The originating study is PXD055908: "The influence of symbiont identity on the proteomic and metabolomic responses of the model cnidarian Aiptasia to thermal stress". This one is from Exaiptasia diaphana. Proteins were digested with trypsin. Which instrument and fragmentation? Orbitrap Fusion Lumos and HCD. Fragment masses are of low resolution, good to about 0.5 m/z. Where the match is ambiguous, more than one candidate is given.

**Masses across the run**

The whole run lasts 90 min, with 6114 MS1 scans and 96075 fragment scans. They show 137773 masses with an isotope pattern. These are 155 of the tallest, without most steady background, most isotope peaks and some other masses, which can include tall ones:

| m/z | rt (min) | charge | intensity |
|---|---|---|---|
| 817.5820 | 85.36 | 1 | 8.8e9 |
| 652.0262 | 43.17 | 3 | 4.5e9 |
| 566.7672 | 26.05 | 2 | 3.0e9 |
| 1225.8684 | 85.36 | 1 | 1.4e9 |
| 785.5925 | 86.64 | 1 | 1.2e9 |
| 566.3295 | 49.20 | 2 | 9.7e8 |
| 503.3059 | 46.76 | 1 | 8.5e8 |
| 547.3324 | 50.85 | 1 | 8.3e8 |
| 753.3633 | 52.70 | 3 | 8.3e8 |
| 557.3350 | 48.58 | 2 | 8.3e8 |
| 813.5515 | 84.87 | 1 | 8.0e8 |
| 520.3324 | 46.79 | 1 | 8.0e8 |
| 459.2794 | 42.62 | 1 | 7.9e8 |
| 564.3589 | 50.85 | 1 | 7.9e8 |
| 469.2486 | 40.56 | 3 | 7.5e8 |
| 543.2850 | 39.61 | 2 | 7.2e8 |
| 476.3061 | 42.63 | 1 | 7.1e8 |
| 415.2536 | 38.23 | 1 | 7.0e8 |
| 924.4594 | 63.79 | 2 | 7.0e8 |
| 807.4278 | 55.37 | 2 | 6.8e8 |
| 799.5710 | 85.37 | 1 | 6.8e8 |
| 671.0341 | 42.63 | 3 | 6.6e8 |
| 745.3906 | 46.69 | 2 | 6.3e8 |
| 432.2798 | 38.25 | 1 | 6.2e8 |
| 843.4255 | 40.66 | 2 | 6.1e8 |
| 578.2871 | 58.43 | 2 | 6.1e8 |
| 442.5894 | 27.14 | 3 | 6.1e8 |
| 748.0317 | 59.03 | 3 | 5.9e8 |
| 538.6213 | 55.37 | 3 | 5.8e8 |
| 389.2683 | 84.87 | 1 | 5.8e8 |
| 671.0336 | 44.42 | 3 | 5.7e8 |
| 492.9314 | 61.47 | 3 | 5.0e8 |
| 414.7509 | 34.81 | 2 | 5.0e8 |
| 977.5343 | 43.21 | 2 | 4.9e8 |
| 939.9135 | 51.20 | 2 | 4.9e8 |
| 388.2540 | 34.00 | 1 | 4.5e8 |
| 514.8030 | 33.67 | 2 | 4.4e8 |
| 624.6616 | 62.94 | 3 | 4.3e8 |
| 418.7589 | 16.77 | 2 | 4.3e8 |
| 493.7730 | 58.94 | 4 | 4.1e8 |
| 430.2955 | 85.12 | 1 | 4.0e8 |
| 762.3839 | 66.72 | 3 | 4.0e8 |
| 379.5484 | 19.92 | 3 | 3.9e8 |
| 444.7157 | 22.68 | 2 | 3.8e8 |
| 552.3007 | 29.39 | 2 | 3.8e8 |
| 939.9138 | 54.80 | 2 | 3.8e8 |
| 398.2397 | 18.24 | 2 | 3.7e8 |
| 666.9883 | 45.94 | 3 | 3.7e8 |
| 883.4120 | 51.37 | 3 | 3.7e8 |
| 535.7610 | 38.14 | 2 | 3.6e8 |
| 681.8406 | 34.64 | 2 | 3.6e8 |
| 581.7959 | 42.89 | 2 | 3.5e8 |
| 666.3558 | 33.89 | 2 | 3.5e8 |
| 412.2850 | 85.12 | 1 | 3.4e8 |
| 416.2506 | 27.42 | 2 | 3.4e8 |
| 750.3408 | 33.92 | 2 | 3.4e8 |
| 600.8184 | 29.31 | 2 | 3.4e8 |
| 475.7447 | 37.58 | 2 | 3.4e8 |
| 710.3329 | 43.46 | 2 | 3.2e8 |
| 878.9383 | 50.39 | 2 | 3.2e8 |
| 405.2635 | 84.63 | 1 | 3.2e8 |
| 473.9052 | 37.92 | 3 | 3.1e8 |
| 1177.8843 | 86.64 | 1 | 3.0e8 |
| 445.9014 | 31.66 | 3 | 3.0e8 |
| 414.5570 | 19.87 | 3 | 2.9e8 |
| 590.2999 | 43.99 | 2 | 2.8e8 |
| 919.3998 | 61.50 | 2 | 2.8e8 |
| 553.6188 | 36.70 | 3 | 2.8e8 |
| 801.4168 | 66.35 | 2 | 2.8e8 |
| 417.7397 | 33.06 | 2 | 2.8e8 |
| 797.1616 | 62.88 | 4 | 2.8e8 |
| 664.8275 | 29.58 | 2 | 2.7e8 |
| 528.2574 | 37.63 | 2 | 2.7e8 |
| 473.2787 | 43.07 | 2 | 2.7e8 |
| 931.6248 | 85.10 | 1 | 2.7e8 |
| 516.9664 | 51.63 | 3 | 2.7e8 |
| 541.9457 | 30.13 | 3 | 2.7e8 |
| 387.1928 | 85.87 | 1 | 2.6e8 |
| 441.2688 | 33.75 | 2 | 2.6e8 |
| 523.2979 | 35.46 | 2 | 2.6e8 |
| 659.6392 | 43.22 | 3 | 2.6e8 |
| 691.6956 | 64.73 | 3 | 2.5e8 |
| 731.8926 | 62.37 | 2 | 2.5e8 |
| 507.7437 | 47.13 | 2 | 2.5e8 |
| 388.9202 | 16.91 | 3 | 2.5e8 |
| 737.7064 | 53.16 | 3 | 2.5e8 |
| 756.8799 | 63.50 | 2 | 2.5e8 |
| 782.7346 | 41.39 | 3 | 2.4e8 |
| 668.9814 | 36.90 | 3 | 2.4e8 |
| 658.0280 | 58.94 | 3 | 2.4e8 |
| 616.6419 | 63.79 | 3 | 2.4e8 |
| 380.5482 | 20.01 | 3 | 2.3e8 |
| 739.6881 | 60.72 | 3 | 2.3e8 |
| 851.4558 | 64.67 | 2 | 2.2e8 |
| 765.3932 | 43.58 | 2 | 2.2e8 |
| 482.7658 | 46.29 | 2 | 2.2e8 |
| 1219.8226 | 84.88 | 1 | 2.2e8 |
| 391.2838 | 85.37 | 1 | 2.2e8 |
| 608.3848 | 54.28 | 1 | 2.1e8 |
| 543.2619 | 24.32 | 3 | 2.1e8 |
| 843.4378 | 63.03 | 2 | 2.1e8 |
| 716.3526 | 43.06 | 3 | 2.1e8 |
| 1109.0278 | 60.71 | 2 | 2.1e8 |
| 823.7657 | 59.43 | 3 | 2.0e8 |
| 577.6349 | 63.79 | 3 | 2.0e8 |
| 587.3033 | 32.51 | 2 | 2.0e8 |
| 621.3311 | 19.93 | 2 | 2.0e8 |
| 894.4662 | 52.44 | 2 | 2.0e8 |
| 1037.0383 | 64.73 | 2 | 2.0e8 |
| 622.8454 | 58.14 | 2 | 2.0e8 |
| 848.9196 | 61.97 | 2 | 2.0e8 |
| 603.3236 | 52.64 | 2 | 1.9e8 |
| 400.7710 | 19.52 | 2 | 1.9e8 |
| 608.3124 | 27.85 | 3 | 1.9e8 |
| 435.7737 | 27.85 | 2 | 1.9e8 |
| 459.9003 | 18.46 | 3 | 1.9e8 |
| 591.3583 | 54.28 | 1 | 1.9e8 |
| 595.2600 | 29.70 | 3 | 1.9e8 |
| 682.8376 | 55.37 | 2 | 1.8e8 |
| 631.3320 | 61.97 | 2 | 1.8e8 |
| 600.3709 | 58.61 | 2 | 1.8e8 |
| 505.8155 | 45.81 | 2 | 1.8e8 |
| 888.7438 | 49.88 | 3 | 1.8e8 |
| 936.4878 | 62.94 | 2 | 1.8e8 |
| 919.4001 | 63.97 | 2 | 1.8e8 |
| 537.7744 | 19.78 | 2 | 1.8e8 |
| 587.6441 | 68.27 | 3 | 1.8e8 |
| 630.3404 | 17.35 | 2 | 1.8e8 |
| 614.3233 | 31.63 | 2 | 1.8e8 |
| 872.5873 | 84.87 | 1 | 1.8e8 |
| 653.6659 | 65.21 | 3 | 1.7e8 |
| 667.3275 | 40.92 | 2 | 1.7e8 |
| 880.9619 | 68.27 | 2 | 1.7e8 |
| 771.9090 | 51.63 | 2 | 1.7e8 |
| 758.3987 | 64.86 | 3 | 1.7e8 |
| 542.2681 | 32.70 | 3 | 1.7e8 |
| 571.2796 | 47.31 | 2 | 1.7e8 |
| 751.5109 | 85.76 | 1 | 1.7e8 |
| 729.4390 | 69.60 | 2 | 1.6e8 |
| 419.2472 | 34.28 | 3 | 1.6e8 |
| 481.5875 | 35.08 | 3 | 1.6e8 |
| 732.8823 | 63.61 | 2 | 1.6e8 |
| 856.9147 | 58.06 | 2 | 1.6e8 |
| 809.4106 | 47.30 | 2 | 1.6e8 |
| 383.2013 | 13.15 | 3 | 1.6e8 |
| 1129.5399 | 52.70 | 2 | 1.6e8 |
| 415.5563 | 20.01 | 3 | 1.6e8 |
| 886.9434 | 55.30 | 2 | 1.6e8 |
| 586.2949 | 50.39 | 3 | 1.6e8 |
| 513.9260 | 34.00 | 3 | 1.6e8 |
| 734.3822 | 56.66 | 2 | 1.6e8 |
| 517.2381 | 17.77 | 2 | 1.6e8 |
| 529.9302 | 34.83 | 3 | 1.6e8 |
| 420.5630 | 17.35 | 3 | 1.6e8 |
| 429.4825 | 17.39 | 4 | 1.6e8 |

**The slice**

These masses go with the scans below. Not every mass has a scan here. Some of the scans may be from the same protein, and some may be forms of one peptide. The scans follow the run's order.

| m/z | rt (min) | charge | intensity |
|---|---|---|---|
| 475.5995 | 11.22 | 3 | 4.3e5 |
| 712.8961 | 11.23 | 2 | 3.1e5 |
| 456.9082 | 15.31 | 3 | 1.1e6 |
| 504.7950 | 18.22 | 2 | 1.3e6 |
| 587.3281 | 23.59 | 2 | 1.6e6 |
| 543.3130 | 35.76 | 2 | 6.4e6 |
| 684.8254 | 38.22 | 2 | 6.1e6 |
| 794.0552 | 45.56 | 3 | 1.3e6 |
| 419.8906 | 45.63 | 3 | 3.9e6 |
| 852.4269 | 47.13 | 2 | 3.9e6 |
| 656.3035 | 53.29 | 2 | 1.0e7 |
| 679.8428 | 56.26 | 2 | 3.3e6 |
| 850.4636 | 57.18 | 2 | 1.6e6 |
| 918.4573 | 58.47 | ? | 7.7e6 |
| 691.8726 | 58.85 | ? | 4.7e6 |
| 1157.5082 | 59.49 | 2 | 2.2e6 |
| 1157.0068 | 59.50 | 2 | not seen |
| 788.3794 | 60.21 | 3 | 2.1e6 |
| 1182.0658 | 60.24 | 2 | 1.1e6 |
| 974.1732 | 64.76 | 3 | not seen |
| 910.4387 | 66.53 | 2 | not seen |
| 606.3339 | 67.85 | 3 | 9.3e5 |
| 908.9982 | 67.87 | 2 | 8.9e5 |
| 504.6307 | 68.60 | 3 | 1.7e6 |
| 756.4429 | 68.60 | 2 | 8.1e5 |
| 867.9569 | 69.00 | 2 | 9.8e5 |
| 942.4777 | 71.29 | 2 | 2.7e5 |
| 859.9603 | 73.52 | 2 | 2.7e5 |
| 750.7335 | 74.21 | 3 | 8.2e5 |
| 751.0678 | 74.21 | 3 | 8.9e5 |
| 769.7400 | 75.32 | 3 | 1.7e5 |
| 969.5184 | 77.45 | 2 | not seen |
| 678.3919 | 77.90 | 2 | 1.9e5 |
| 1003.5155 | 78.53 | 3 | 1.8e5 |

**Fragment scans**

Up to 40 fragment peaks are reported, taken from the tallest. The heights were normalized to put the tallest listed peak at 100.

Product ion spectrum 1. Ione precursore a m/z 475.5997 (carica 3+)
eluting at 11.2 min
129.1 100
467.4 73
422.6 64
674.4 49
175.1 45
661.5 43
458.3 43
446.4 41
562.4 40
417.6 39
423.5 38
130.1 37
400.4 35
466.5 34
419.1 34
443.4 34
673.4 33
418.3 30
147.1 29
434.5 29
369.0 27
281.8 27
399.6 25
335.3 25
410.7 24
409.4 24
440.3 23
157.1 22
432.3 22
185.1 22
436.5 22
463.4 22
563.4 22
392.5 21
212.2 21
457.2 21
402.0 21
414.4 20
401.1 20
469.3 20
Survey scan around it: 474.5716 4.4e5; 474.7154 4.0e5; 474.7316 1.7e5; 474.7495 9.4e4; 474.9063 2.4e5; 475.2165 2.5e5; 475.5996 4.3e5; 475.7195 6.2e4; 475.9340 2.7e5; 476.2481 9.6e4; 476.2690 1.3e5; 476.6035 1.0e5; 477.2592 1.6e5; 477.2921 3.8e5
Annotated peaks:
147.1: y1
335.3: y3
463.4: y4
562.4: y5
281.8: y5++
661.5: y6
436.5: y8++
175.1: b2
432.3: b8++
129.1: y1-H2O
Ranked matches:
#1 SSHNKPLVVQSTK - 99%

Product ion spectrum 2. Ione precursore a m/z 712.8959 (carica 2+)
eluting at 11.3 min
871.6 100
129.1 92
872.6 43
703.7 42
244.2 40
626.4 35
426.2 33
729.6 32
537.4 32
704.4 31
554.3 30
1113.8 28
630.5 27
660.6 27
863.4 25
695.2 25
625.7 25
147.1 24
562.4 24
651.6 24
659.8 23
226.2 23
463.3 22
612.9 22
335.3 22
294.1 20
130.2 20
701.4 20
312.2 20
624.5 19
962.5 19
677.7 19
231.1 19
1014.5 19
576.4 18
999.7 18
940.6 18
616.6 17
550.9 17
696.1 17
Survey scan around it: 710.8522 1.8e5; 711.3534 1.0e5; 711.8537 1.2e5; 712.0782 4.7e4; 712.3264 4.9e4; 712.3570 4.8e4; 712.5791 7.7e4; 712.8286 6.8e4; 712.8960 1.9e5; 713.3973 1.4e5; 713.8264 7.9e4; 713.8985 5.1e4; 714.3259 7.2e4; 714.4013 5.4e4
Same neutral mass as scan 1, at another charge and at about the same time. The peaks in common include scan 1's y3, y4 and y5.
Annotated peaks:
335.3: y3
463.3: y4
562.4: y5
871.6: y8
999.7: y9
1113.8: y10
312.2: b3
426.2: b4
554.3: b5
863.4: b8
962.5: b9
129.1: y1-H2O
231.1: y2-NH3
294.1: b3-H2O
147.1: a2 or y1
703.7: precursor-H2O++
872.6: y8 isotope
Ranked matches:
#1 SSHNKPLVVQSTK - 99%

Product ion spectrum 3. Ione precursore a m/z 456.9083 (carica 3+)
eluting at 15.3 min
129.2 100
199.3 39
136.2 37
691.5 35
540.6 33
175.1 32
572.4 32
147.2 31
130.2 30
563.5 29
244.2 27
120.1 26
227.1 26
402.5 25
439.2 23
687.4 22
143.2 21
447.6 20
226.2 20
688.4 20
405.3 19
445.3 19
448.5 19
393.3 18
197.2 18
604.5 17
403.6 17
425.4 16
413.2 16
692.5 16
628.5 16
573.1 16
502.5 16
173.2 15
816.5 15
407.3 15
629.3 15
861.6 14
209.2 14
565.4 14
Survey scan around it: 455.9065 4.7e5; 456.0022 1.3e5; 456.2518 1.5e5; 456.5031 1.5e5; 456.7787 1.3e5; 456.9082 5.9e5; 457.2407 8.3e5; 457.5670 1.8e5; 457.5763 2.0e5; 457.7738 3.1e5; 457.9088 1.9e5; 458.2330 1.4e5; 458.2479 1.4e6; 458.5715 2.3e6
Annotated peaks:
175.1: y1
402.5: y3
604.5: y5
691.5: y6
861.6: y8
563.5: y10++
244.2: b2
407.3: b3
565.4: b5
226.2: b2-H2O
227.1: b2-NH3
136.2: immonium Y
692.5: y6 isotope
Ranked matches:
#1 DKYTGLSSDKVR - 99%

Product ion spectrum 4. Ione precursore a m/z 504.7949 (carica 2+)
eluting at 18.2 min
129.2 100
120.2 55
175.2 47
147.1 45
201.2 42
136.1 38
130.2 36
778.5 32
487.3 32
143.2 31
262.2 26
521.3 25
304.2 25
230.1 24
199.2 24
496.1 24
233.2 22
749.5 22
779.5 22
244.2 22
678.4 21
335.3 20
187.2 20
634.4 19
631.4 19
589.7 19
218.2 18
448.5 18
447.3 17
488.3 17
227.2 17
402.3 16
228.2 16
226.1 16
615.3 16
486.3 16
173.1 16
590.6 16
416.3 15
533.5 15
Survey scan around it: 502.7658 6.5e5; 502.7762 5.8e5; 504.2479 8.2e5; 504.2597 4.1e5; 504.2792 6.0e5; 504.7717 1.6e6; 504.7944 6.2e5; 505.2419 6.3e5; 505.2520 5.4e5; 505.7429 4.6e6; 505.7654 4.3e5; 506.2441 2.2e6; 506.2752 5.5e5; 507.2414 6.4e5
Annotated peaks:
147.1: y1
678.4: y5
779.5: y6
230.1: b2
487.3: b4
244.2: b4++
634.4: b5
749.5: b6
129.2: y1-H2O
496.1: precursor-H2O++
120.2: immonium F
Ranked matches:
#1 KTTRFDLK - 75%

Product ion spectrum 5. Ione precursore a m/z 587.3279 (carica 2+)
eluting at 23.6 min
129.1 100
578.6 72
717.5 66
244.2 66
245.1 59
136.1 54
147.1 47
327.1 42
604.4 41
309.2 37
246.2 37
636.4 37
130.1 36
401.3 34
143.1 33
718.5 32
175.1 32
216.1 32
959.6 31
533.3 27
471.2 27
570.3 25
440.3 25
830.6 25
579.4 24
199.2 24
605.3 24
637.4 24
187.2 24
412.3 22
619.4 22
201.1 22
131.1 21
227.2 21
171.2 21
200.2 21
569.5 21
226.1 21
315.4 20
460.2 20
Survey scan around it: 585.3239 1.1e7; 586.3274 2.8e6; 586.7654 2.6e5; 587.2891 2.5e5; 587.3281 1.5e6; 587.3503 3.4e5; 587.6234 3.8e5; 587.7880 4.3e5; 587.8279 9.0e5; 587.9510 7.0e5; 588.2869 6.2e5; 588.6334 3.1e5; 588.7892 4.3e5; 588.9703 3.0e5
Annotated peaks:
147.1: y1
533.3: y5
604.4: y6
717.5: y7
830.6: y8
216.1: b2
570.3: b5
129.1: y1-H2O
199.2: b2-NH3
327.1: b3-NH3
440.3: b4-NH3
578.6: precursor-H2O++
718.5: y7 isotope
Ranked matches:
#1 QSQILASEAVK - 98%

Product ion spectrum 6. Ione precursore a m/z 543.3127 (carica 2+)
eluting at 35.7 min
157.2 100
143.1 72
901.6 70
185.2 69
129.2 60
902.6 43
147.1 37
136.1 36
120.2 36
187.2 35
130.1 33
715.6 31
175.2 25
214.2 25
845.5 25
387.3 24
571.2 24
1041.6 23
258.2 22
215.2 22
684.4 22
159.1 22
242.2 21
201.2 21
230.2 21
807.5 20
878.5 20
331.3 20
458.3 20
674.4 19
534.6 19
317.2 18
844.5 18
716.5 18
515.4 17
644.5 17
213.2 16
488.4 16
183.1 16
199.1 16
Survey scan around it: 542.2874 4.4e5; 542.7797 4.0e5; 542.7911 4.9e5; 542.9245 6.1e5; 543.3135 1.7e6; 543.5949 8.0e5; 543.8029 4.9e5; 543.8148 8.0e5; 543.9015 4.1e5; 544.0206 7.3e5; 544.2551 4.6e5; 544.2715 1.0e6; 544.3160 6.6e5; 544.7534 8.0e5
Annotated peaks:
147.1: y1
331.3: y3
515.4: y5
258.2: y5++
644.5: y6
715.6: y7
844.5: y8
901.6: y9
185.2: b2
242.2: b3
571.2: b6
129.2: y1-H2O
201.2: y2-NH3
157.2: a2
214.2: a3
534.6: precursor-H2O++
716.5: y7 isotope
902.6: y9 isotope
Ranked matches:
#1 ALGEAEAIIAK - 99%

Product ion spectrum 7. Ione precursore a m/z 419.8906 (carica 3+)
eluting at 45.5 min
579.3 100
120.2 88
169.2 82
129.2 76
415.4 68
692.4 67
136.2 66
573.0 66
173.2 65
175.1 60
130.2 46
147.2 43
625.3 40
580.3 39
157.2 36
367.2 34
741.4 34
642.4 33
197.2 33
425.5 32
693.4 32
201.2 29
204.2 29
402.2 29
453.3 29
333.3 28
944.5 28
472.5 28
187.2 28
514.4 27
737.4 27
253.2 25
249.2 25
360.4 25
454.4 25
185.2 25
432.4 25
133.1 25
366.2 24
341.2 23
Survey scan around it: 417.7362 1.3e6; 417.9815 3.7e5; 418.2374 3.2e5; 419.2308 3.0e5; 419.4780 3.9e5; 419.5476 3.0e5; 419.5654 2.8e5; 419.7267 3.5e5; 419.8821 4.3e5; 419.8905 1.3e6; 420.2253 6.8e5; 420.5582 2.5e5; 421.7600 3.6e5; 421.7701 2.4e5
Annotated peaks:
175.1: y1
432.4: y3
579.3: y4
692.4: y5
415.4: y6++
944.5: y7
472.5: y7++
573.0: y9++
201.2: b2
157.2: y1-H2O
173.2: a2
120.2: immonium F
580.3: y4 isotope
693.4: y5 isotope
Ranked matches:
#1 ISLDHIFQER - 99%

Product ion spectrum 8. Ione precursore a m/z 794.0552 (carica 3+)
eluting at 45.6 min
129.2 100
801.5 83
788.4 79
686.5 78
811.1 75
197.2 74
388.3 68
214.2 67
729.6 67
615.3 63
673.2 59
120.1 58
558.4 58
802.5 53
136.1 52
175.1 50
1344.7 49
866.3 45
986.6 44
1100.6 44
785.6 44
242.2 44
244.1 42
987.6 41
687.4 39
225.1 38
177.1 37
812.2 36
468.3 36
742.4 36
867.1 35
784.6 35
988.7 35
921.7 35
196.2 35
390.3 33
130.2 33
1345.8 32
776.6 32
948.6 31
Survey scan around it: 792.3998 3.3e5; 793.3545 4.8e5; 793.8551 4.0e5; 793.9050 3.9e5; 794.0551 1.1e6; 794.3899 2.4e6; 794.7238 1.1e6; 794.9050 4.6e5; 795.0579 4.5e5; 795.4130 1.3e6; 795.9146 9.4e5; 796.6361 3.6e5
Annotated peaks:
175.1: y1
388.3: y3
558.4: y5
686.5: y6
801.5: y7
986.6: y9
1100.6: y10
1344.7: y12
673.2: y12++
729.6: y13++
811.1: y14++
948.6: y16++
242.2: b2
225.1: b2-NH3
742.4: b6-H2O
214.2: a2
615.3: y11++ or b5-NH3
788.4: precursor-H2O+++
120.1: immonium F
136.1: immonium Y
687.4: y6 isotope
802.5: y7 isotope
1345.8: y12 isotope
Ranked matches:
#1 QLENFQYIDENGKDQGINVR - 99%

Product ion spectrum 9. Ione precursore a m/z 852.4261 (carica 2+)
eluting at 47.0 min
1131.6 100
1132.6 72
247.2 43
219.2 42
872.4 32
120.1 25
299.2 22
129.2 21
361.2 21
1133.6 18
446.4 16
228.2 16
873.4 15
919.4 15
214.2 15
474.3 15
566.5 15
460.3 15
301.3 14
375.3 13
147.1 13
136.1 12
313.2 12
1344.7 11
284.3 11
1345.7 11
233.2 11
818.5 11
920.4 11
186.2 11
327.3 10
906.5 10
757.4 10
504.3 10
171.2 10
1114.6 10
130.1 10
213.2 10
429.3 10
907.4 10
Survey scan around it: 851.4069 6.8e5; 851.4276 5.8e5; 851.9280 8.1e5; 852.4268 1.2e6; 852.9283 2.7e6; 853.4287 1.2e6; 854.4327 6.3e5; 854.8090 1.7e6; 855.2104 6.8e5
Annotated peaks:
147.1: y1
375.3: y3
504.3: y4
818.5: y7
919.4: y8
460.3: y8++
1131.6: y10
566.5: y10++
1344.7: y13
247.2: b2
474.3: b5
129.2: y1-H2O
1114.6: y10-NH3
219.2: a2
446.4: a5
120.1: immonium F
920.4: y8 isotope
1132.6: y10 isotope
1345.7: y13 isotope
Ranked matches:
#1 VFIGGVPDTANEEDIK - 99%

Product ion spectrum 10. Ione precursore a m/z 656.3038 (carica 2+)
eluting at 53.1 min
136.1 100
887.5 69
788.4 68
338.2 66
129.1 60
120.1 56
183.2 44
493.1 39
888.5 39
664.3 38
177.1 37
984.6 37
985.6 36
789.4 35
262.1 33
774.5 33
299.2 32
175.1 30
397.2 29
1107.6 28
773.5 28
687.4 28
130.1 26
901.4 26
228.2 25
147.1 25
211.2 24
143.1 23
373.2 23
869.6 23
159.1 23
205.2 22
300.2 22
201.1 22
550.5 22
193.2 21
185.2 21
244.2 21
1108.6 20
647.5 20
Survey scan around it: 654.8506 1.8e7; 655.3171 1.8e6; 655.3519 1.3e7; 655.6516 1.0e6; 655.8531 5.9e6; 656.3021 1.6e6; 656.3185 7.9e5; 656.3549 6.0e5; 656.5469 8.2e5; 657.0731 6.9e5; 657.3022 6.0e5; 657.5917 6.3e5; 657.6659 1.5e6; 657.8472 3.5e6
Annotated peaks:
175.1: y1
338.2: y2
687.4: y5
788.4: y6
887.5: y7
1107.6: y9
205.2: b2
262.1: b3
244.2: b3-H2O
177.1: a2
397.2: a4
647.5: precursor-H2O++
120.1: immonium F
136.1: immonium Y
789.4: y6 isotope
888.5: y7 isotope
1108.6: y9 isotope
Ranked matches:
#1 GFGYVTFSDYR - 99%

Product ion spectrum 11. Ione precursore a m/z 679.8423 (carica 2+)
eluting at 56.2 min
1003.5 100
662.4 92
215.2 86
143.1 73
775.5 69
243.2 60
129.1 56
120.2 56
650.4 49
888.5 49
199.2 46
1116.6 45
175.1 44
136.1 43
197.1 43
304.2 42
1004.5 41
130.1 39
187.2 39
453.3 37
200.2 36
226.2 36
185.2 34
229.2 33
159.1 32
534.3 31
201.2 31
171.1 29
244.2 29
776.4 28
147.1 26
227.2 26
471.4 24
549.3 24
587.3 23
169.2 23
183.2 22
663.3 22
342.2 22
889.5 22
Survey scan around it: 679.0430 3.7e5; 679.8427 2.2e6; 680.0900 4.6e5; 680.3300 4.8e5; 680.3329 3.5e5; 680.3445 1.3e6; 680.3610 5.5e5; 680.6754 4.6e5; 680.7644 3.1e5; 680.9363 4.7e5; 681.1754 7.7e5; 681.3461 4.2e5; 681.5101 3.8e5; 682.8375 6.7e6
Annotated peaks:
175.1: y1
304.2: y2
534.3: y4
662.4: y5
775.5: y6
888.5: y7
1003.5: y8
1116.6: y9
243.2: b2
471.4: b4
453.3: b4-H2O
215.2: a2
663.3: y5 isotope
776.4: y6 isotope
889.5: y7 isotope
1004.5: y8 isotope
Ranked matches:
#1 ELIDLIQDDER - 99%

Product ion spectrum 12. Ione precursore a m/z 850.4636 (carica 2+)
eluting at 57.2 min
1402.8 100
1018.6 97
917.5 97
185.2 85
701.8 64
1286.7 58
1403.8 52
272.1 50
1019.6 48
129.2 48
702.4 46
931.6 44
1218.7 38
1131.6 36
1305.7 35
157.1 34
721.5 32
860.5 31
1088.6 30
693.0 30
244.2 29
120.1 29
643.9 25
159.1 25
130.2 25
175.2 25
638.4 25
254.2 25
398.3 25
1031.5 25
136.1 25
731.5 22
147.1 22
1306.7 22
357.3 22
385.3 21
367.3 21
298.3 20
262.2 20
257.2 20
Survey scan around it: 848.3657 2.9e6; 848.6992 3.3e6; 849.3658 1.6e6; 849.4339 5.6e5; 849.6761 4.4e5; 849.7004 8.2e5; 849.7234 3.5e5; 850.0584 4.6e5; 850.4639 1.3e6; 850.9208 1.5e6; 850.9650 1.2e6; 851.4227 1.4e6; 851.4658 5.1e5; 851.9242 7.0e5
Annotated peaks:
175.2: y1
262.2: y2
731.5: y6
860.5: y7
931.6: y8
1018.6: y9
1131.6: y10
1218.7: y11
1305.7: y12
1402.8: y13
701.8: y13++
185.2: b2
298.3: b3
244.2: y2-H2O
693.0: y13-H2O++
367.3: a4
157.1: a2 or y1-H2O
1019.6: y9 isotope
1306.7: y12 isotope
1403.8: y13 isotope
Ranked matches:
#1 IAIPSSLSAEQELVSR - 99%

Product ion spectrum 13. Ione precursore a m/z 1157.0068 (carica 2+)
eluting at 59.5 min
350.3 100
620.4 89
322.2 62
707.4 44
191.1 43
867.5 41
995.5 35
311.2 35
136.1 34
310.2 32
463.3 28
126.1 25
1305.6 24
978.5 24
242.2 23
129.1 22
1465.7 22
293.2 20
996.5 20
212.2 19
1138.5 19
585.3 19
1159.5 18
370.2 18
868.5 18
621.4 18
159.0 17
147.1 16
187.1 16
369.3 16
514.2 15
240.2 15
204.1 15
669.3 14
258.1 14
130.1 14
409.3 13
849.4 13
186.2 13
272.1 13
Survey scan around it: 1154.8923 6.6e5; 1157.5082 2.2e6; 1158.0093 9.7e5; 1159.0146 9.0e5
Annotated peaks:
147.1: y1
310.2: y2
409.3: y3
620.4: y5
707.4: y6
867.5: y7
995.5: y8
1305.6: y10
1465.7: y11
350.3: b2
463.3: b3
129.1: y1-H2O
293.2: y2-NH3
849.4: y7-H2O
978.5: y8-NH3
1138.5: b8-NH3
322.2: a2
159.0: immonium W
621.4: y5 isotope
868.5: y7 isotope
996.5: y8 isotope
Ranked matches:
#1 YWLQQEC[Carbamidomethyl]FYQC[Carbamidomethyl]SPNVYK - 99%

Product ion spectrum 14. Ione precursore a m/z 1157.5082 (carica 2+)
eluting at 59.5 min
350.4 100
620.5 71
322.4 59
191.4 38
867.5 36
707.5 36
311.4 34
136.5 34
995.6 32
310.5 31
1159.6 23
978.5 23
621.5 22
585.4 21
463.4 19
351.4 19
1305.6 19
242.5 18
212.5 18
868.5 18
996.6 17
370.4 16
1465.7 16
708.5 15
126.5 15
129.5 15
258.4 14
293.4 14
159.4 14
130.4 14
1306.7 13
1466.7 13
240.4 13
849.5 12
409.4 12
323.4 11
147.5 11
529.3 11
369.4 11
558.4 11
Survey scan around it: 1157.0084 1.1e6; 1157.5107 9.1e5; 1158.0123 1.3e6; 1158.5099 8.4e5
Annotated peaks:
310.5: y2
409.4: y3
620.5: y5
707.5: y6
867.5: y7
995.6: y8
1305.6: y10
1465.7: y11
350.4: b2
463.4: b3
849.5: y7-H2O
978.5: y8-NH3
322.4: a2
351.4: b2 isotope
621.5: y5 isotope
708.5: y6 isotope
868.5: y7 isotope
996.6: y8 isotope
1306.7: y10 isotope
1466.7: y11 isotope
Ranked matches:
#1 YWLQQEC[Carbamidomethyl]FYQC[Carbamidomethyl]SPNVYK via the M+1 peak - 98%

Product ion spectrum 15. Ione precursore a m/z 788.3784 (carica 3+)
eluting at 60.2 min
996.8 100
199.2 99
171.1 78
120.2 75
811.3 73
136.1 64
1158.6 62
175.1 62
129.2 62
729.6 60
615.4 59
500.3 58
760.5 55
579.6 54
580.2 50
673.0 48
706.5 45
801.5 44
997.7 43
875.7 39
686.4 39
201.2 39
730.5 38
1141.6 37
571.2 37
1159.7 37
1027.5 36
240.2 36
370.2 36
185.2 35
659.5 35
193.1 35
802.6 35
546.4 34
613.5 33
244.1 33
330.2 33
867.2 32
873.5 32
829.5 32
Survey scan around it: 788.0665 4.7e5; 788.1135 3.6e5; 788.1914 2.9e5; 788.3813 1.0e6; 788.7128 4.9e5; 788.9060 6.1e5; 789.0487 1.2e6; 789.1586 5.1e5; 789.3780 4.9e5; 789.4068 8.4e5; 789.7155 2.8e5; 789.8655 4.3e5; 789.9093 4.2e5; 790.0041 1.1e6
Relative to scan 8, this peptide measures about 17.03 Da lighter. The peaks in common include that scan's y1, y6, y7, y12++, y13++ and y14++.
Annotated peaks:
175.1: y1
686.4: y6
801.5: y7
673.0: y12++
729.6: y13++
811.3: y14++
370.2: y3-H2O
615.4: b5 or y11++
120.2: immonium F
136.1: immonium Y
Ranked matches:
#1 [Gln->pyro-Glu]-QLENFQYIDENGKDQGINVR - 90%

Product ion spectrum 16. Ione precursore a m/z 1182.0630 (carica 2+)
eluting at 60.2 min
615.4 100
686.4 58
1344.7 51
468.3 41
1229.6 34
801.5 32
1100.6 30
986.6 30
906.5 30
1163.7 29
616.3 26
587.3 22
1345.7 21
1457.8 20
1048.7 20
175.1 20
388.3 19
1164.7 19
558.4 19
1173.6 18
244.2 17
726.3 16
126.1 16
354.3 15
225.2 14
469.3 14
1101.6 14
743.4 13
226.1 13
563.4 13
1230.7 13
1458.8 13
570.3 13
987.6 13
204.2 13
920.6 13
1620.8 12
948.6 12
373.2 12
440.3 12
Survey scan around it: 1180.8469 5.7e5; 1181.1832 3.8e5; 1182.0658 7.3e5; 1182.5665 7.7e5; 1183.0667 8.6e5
Same neutral mass as scan 15, in a different charge state and at about the same time. Shared peaks include that scan's y1, y6 and y7.
Annotated peaks:
175.1: y1
388.3: y3
558.4: y5
686.4: y6
801.5: y7
986.6: y9
1100.6: y10
1229.6: y11
1344.7: y12
1457.8: y13
1620.8: y14
948.6: y16++
225.2: b2
354.3: b3
468.3: b4
615.4: b5
743.4: b6
906.5: b7
726.3: b6-NH3
440.3: a4
587.3: a5
469.3: b4 isotope
616.3: b5 isotope
987.6: y9 isotope
1101.6: y10 isotope
1230.7: y11 isotope
1345.7: y12 isotope
1458.8: y13 isotope
Ranked matches:
#1 [Gln->pyro-Glu]-QLENFQYIDENGKDQGINVR - 99%

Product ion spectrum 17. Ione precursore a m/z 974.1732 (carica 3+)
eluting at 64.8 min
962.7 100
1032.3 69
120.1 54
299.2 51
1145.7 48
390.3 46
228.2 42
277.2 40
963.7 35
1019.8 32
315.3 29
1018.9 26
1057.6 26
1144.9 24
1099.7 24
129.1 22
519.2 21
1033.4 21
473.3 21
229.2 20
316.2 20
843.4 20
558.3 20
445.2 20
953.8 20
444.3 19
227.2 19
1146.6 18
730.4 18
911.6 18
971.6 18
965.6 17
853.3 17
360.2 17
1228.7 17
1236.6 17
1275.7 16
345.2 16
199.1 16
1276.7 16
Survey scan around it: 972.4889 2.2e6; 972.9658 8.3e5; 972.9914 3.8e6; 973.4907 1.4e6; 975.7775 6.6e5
Annotated peaks:
843.4: y8
971.6: y9
1099.7: y10
1236.6: y11
962.7: y17++
1018.9: y18++
228.2: b2
299.2: b3
911.6: b16++
120.1: immonium F
Ranked matches:
#1 LNAIC[Carbamidomethyl]AQIIPFLSQDHQQQVAAAVER - 90%

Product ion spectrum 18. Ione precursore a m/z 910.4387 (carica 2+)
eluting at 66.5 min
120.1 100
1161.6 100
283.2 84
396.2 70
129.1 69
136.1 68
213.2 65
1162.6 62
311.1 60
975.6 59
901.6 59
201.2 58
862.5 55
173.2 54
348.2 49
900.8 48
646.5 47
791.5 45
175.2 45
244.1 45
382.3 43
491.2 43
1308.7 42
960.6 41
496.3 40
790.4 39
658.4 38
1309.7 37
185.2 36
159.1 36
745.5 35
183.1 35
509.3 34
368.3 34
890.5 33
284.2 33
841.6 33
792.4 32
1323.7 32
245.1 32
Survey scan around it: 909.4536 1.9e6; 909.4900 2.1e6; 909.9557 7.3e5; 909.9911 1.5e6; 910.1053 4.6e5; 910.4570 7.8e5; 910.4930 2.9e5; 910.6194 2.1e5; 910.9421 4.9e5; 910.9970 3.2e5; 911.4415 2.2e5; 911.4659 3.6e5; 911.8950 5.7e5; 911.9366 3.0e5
Annotated peaks:
175.2: y1
646.5: y5
862.5: y7
975.6: y8
1161.6: y10
1308.7: y11
311.1: b2
382.3: b3
658.4: b5
283.2: a2
900.8: precursor-H2O++
120.1: immonium F
1162.6: y10 isotope
1309.7: y11 isotope
Ranked matches:
#1 YFAEFGELTDC[Carbamidomethyl]VVIR via the M+1 peak - 99%

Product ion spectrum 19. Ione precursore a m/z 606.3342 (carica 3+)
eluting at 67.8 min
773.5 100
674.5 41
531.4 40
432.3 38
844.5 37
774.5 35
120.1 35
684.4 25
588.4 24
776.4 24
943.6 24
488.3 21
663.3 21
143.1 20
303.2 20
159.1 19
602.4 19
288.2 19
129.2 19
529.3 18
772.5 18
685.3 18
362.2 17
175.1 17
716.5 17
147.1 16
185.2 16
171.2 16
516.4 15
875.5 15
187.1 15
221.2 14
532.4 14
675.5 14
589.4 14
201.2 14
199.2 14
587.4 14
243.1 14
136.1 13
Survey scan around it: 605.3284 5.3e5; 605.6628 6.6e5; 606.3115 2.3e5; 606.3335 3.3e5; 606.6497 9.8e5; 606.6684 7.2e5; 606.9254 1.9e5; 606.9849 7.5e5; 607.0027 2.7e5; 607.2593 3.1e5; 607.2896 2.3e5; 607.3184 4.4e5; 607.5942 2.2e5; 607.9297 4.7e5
Annotated peaks:
147.1: y1
187.1: y3++
488.3: y4
587.4: y5
674.5: y6
773.5: y7
588.4: y11++
143.1: b2
529.3: b6
129.2: y1-H2O
675.5: y6 isotope
774.5: y7 isotope
Ranked matches:
#1 AAVTDALESSVVSVDLLK - 99%

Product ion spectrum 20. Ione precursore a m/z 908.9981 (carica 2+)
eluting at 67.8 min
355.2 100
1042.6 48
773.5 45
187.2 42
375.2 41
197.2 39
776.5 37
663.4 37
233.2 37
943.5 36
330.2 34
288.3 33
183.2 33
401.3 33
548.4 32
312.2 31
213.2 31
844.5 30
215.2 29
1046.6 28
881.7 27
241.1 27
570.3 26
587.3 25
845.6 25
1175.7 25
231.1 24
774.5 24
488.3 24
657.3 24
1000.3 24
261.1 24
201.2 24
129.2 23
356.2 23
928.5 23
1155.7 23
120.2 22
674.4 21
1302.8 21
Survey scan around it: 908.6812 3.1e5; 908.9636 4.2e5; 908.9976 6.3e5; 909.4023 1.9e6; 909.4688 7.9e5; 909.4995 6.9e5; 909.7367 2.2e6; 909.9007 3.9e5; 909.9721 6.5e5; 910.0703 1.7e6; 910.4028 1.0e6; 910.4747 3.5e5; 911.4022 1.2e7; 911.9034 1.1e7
The same neutral mass as scan 19, at another charge and at about the same time. The peaks in common include scan 19's y4, y5, y6 and y7.
Annotated peaks:
488.3: y4
587.3: y5
674.4: y6
773.5: y7
1046.6: y10
1175.7: y11
129.2: y1-H2O
355.2: y3-H2O
570.3: y5-NH3
657.3: y6-NH3
356.2: y3-H2O isotope
774.5: y7 isotope
Ranked matches:
#1 AAVTDALESSVVSVDLLK - 90%

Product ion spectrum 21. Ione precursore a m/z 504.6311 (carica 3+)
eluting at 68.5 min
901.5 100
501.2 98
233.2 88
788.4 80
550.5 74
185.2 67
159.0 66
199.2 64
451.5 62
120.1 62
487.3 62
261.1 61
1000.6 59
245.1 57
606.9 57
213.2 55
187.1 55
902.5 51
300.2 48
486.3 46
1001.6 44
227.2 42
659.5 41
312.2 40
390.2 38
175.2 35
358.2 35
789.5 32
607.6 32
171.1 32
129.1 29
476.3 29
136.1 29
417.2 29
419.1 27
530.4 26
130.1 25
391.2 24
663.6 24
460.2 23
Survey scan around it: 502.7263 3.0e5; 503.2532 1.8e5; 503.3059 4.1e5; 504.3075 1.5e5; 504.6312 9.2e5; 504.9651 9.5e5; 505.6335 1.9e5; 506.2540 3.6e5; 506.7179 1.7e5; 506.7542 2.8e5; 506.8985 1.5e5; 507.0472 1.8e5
Annotated peaks:
175.2: y1
417.2: y3
530.4: y4
659.5: y5
788.4: y6
901.5: y7
451.5: y7++
1000.6: y8
501.2: y8++
550.5: y9++
606.9: y10++
663.6: y11++
187.1: b2
300.2: b3
159.0: a2
789.5: y6 isotope
902.5: y7 isotope
1001.6: y8 isotope
Ranked matches:
#1 DAILVVLEELNKR - 99%

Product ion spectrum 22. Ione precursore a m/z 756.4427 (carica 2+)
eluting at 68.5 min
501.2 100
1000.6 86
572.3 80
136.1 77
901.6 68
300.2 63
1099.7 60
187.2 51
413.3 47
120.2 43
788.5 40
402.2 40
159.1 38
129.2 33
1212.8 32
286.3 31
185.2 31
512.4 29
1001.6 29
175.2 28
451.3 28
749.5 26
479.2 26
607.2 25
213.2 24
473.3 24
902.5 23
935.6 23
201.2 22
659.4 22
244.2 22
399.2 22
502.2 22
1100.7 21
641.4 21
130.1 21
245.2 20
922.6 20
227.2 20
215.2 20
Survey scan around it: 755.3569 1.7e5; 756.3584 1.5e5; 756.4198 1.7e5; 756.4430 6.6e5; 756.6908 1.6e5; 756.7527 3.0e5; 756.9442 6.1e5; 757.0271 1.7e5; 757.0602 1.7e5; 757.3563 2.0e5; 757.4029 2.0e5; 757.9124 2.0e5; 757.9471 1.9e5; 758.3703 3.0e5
The same neutral mass as scan 21, at another charge and at about the same time. Recurring here: that scan's y1, y5, y6, y7, y7++, y8, y8++ and y10++.
Annotated peaks:
175.2: y1
659.4: y5
788.5: y6
901.6: y7
451.3: y7++
1000.6: y8
501.2: y8++
1099.7: y9
1212.8: y10
607.2: y10++
187.2: b2
300.2: b3
413.3: b4
512.4: b5
286.3: y2-NH3
399.2: y3-H2O
641.4: y5-H2O
159.1: a2
902.5: y7 isotope
1001.6: y8 isotope
1100.7: y9 isotope
Ranked matches:
#1 DAILVVLEELNKR - 99%

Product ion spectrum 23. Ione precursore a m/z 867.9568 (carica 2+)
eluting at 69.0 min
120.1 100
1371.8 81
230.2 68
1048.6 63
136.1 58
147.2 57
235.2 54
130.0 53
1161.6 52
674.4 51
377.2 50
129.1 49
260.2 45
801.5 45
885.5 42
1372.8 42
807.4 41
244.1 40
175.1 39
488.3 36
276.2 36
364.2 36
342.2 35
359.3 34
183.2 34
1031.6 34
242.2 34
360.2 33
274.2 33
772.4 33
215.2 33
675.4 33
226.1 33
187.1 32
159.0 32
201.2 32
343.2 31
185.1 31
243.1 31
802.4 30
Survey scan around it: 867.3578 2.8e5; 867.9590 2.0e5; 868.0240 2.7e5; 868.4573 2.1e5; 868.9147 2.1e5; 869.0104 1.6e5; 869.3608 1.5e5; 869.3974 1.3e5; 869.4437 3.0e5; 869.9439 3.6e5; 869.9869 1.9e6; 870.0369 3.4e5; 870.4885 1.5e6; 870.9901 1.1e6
Annotated peaks:
175.1: y1
772.4: y6
885.5: y7
1048.6: y8
1161.6: y9
1371.8: y11
235.2: b2
364.2: b3
120.1: a1
136.1: immonium Y
1372.8: y11 isotope
Ranked matches:
#1 M[Oxidation]SEPILYLQEVLQR - 98%

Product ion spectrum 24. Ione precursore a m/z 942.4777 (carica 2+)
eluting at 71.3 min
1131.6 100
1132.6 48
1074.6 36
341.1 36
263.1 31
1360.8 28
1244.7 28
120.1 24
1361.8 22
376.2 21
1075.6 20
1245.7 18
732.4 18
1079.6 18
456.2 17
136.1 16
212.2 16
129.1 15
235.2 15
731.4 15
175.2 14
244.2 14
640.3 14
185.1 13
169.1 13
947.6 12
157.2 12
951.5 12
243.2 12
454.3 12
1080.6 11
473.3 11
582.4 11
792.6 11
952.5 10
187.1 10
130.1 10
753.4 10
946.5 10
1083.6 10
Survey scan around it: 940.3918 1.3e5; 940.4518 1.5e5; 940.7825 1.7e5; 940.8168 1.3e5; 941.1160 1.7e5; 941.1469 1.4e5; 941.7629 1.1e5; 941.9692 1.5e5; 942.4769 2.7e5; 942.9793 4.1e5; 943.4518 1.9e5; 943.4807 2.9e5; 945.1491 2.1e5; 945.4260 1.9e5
Annotated peaks:
175.2: y1
473.3: y4
731.4: y6
1074.6: y9
1131.6: y10
1244.7: y11
185.1: b2
640.3: b6
753.4: b7
456.2: y4-NH3
157.2: a2 or y1-H2O
120.1: immonium F
1075.6: y9 isotope
1132.6: y10 isotope
1245.7: y11 isotope
Ranked matches:
#1 ALDPNEIGPFVEELANR - 99%

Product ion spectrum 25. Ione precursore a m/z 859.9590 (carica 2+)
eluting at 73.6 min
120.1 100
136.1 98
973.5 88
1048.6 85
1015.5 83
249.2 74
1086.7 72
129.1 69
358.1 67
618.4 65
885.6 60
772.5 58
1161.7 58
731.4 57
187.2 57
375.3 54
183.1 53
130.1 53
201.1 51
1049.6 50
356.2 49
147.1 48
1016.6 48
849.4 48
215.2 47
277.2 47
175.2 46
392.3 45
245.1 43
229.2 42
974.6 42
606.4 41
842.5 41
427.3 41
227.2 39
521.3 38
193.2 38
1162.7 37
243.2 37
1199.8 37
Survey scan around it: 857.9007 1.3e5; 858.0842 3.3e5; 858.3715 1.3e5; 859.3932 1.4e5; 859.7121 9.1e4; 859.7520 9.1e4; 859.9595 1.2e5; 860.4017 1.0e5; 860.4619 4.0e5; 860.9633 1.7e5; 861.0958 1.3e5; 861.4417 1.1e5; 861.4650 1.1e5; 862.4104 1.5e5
Against scan 23, the neutral mass is about 16.00 Da lighter. Recurring here: scan 23's y1, y6, y7, y8 and y9.
Annotated peaks:
175.2: y1
772.5: y6
885.6: y7
1048.6: y8
1161.7: y9
201.1: b2-H2O
427.3: b4-H2O
136.1: immonium Y
1049.6: y8 isotope
1162.7: y9 isotope
Ranked matches:
#1 MSEPILYLQEVLQR - 90%

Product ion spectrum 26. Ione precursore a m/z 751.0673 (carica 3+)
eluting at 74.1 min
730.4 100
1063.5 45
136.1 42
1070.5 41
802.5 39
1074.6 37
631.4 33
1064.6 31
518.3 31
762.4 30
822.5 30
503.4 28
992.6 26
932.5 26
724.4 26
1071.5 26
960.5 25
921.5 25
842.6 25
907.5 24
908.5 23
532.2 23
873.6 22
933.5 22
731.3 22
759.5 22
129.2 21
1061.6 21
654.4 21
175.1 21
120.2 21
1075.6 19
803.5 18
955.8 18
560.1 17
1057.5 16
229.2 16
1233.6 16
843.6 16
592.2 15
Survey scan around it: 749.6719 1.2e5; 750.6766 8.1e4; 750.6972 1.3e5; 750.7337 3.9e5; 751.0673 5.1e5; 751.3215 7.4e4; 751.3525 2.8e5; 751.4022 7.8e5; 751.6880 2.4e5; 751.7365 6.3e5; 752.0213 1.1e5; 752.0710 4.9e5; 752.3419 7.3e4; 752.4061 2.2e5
Annotated peaks:
503.4: y4
802.5: y7
873.6: y8
960.5: y9
1074.6: y10
822.5: b7
921.5: b8
992.6: b9
1063.5: b10
532.2: b10++
129.2: y1-H2O
803.5: y7 isotope
1064.6: b10 isotope
1075.6: y10 isotope
Ranked matches:
#1 ETLNHNIVAAINSAAEVWGIK via the M+1 peak - 99%

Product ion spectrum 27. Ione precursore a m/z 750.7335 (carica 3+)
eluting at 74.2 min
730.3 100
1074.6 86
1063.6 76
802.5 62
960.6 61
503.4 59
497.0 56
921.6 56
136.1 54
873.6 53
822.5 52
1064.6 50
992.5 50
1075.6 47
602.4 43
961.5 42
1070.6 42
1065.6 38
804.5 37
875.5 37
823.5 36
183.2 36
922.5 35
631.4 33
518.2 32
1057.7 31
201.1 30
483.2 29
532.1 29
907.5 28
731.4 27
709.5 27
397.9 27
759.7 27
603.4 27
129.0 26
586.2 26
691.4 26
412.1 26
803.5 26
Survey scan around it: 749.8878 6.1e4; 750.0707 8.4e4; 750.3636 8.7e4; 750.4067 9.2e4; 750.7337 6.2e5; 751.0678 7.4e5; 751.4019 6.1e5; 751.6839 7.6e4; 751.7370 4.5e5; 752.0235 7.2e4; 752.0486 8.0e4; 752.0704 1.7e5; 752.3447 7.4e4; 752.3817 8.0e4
Annotated peaks:
503.4: y4
602.4: y5
802.5: y7
873.6: y8
960.6: y9
1074.6: y10
709.5: b6
822.5: b7
412.1: b7++
921.6: b8
992.5: b9
497.0: b9++
1063.6: b10
532.1: b10++
691.4: b6-H2O
804.5: b7-H2O
803.5: y7 isotope
922.5: b8 isotope
961.5: y9 isotope
1064.6: b10 isotope
1075.6: y10 isotope
Ranked matches:
#1 ETLNHNIVAAINSAAEVWGIK - 99%

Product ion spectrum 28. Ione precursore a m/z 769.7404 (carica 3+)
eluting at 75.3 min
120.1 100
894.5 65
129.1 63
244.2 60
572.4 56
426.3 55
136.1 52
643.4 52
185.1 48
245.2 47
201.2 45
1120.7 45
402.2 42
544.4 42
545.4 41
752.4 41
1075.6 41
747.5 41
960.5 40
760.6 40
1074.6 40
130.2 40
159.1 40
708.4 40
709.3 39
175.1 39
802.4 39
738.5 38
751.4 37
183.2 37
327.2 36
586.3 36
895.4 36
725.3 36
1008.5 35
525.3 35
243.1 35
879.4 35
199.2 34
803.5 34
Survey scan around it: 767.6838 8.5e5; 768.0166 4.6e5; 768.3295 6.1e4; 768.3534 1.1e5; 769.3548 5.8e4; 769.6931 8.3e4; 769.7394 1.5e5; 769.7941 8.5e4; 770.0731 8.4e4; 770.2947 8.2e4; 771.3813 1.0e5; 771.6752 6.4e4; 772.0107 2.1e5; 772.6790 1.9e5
Annotated peaks:
802.4: y7
960.5: y9
1074.6: y10
879.4: b7
525.3: b9++
1120.7: b10
129.1: y1-H2O
159.1: immonium W
Ranked matches:
#1 ETLNH[Carbamidomethyl]NIVAAINSAAEVWGIK - 25%
#2 [Carbamidomethyl]-ETLNHNIVAAINSAAEVWGIK - 5%

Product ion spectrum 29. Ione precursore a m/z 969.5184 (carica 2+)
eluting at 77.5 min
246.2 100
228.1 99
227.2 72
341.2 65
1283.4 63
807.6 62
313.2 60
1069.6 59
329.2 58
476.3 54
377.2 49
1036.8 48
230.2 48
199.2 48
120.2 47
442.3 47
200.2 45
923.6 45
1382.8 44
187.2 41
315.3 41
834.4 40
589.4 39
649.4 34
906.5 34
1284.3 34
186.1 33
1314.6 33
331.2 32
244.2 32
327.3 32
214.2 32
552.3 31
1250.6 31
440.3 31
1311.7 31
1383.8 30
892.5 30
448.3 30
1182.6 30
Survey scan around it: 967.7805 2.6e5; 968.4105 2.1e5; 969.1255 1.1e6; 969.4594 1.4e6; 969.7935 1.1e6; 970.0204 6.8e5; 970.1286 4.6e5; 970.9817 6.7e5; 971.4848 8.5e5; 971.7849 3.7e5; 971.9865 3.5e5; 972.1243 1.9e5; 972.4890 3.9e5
Annotated peaks:
331.2: y3
649.4: y6
807.6: y8
906.5: y9
1069.6: y10
1182.6: y11
1311.7: y12
1382.8: y13
230.2: b3
313.2: y3-H2O
315.3: a4
120.2: immonium F
1383.8: y13 isotope
Ranked matches:
#1 AASLNVAELYVSAFGNLAK - 99%

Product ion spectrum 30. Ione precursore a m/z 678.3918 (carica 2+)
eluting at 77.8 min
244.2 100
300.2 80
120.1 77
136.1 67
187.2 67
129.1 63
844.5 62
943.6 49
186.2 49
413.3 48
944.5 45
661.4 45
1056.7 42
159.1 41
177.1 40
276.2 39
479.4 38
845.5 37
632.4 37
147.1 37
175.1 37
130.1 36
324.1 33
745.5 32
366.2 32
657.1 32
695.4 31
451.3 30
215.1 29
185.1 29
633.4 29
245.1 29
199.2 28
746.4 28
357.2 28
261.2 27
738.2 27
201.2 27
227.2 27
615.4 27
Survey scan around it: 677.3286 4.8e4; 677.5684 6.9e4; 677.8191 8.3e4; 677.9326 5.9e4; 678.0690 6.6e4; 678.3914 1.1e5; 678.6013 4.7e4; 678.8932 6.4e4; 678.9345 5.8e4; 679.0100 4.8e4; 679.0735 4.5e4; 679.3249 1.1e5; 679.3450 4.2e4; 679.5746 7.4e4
Relative to scan 22, this peptide measures about 156.10 Da lighter. Recurring here: scan 22's b2, b3 and b4. Shifted by that mass: that scan's y6 to 632.4 (y5 here), y7 to 745.5 (y6 here), y8 to 844.5 (y7 here), y9 to 943.6 (y8 here), y10 to 1056.7 (y9 here).
Annotated peaks:
147.1: y1
261.2: y2
632.4: y5
745.5: y6
844.5: y7
943.6: y8
1056.7: y9
187.2: b2
300.2: b3
413.3: b4
129.1: y1-H2O
357.2: y3-NH3
615.4: y5-NH3
159.1: a2
845.5: y7 isotope
Ranked matches:
#1 DAILVVLEELNK - 99%

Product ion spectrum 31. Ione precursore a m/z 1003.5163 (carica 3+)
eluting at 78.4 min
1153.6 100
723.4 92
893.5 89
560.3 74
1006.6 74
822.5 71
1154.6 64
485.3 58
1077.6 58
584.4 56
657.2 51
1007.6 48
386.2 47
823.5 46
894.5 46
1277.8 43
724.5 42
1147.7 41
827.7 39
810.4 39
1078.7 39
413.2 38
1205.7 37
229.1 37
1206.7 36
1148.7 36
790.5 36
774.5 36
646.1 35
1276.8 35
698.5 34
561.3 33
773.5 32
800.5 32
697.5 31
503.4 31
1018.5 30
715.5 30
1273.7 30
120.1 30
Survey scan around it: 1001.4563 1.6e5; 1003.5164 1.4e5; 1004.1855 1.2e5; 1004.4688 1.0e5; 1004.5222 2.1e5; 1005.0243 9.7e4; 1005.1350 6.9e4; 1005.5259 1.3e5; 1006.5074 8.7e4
Annotated peaks:
503.4: y4
560.3: y5
723.4: y6
822.5: y7
893.5: y8
1006.6: y9
1077.6: y10
1205.7: y11
1276.8: y12
1147.7: y23++
715.5: b7
386.2: b4-H2O
584.4: b6-H2O
120.1: y3-NH3+++ or y3-H2O+++
485.3: b5-H2O or y4-H2O
561.3: y5 isotope
724.5: y6 isotope
823.5: y7 isotope
894.5: y8 isotope
1007.6: y9 isotope
1078.7: y10 isotope
Ranked matches:
#1 STNTVVLPASVGDASSM[Oxidation]VAQALAVYGQVTR - 90%

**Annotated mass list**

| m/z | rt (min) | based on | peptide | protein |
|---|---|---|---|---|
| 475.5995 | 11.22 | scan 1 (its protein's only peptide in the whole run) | SSHNKPLVVQSTK | Gamma-sarcoglycan (A0A913X309) (rests on one peptide) |
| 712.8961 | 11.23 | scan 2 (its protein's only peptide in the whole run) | SSHNKPLVVQSTK | Gamma-sarcoglycan (A0A913X309) (rests on one peptide) |
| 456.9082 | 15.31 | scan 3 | DKYTGLSSDKVR | ENTH domain-containing protein (A0A913Y584) |
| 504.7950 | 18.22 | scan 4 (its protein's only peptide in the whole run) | KTTRFDLK (uncertain) | Polycystic kidney disease protein 1-like 2 (A0A913WP23), if the peptide is right (rests on one peptide) |
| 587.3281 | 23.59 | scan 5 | QSQILASEAVK | Band 7 domain-containing protein (A0A913XID7) |
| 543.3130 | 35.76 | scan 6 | ALGEAEAIIAK | Band 7 domain-containing protein (A0A913XID7) |
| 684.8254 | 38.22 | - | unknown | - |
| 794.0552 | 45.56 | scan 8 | QLENFQYIDENGKDQGINVR | ENTH domain-containing protein (A0A913Y584) |
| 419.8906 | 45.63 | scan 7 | ISLDHIFQER | Band 7 domain-containing protein (A0A913XID7) |
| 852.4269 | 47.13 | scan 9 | VFIGGVPDTANEEDIK | RRM domain-containing protein (A0A913Y9J9) |
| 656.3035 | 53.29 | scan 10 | GFGYVTFSDYR | RRM domain-containing protein (A0A913Y9J9) |
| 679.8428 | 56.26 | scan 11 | ELIDLIQDDER | ENTH domain-containing protein (A0A913Y584) |
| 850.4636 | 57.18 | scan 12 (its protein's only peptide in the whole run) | IAIPSSLSAEQELVSR | Mannosylglycerate hydrolase MGH1-like glycoside hydrolase domain-containing protein (A0A913Y1G6) (rests on one peptide) |
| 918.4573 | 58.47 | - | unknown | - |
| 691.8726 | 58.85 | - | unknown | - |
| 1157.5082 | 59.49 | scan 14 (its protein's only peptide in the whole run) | YWLQQEC[Carbamidomethyl]FYQC[Carbamidomethyl]SPNVYK via the M+1 peak | Folate receptor-like domain-containing protein (A0A913XNB1) (rests on one peptide) |
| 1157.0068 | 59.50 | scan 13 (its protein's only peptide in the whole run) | YWLQQEC[Carbamidomethyl]FYQC[Carbamidomethyl]SPNVYK | Folate receptor-like domain-containing protein (A0A913XNB1) (rests on one peptide) |
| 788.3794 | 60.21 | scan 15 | [Gln->pyro-Glu]-QLENFQYIDENGKDQGINVR | ENTH domain-containing protein (A0A913Y584) |
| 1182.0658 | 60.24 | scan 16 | [Gln->pyro-Glu]-QLENFQYIDENGKDQGINVR | ENTH domain-containing protein (A0A913Y584) |
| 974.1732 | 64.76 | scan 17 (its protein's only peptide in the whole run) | LNAIC[Carbamidomethyl]AQIIPFLSQDHQQQVAAAVER | Groucho/TLE N-terminal Q-rich domain-containing protein (A0A913Y7V6) (rests on one peptide) |
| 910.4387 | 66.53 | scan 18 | YFAEFGELTDC[Carbamidomethyl]VVIR via the M+1 peak | RRM domain-containing protein (A0A913Y9J9) |
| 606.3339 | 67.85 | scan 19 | AAVTDALESSVVSVDLLK | RRM domain-containing protein (A0A913Y9J9) |
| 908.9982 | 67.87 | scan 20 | AAVTDALESSVVSVDLLK | RRM domain-containing protein (A0A913Y9J9) |
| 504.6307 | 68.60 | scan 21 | DAILVVLEELNKR | Vacuolar protein-sorting-associated protein 25 (A0A913XN02) |
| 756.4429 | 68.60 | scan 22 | DAILVVLEELNKR | Vacuolar protein-sorting-associated protein 25 (A0A913XN02) |
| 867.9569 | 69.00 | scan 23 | M[Oxidation]SEPILYLQEVLQR | Enoyl-CoA hydratase (A0A913XQC7) |
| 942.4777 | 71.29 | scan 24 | ALDPNEIGPFVEELANR | Enoyl-CoA hydratase (A0A913XQC7) |
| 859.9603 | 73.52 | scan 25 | MSEPILYLQEVLQR | Enoyl-CoA hydratase (A0A913XQC7) |
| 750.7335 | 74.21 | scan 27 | ETLNHNIVAAINSAAEVWGIK | Band 7 domain-containing protein (A0A913XID7) |
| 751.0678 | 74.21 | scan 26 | ETLNHNIVAAINSAAEVWGIK via the M+1 peak | Band 7 domain-containing protein (A0A913XID7) |
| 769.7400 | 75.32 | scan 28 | ETLNH[Carbamidomethyl]NIVAAINSAAEVWGIK (only a guess) | Band 7 domain-containing protein (A0A913XID7), if the peptide is right |
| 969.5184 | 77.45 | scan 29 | AASLNVAELYVSAFGNLAK | Band 7 domain-containing protein (A0A913XID7) |
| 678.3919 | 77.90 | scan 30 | DAILVVLEELNK | Vacuolar protein-sorting-associated protein 25 (A0A913XN02) |
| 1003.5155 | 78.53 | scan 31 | STNTVVLPASVGDASSM[Oxidation]VAQALAVYGQVTR | Band 7 domain-containing protein (A0A913XID7) |

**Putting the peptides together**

- Scans 3, 8, 11, 15 and 16: 3 peptides of ENTH domain-containing protein (A0A913Y584). These scans cover residues 107-126, 131-141 and 154-165 of its 658 residues.
- Scans 5, 6, 7, 26, 27, 29 and 31: 6 peptides of Band 7 domain-containing protein (A0A913XID7). These scans cover residues 154-184, 236-246, 253-263 and 286-334 of its 410 residues. Scan 28 may belong here too.
- Scans 9, 10, 18, 19 and 20: 4 peptides of RRM domain-containing protein (A0A913Y9J9). These scans cover residues 30-44, 53-63 and 107-140 of its 298 residues.
- Scans 21, 22 and 30: 2 peptides of Vacuolar protein-sorting-associated protein 25 (A0A913XN02). These scans cover residues 75-87 of its 185 residues.
- Scans 23, 24 and 25: 2 peptides of Enoyl-CoA hydratase (A0A913XQC7). These scans cover residues 83-96 and 187-203 of its 280 residues.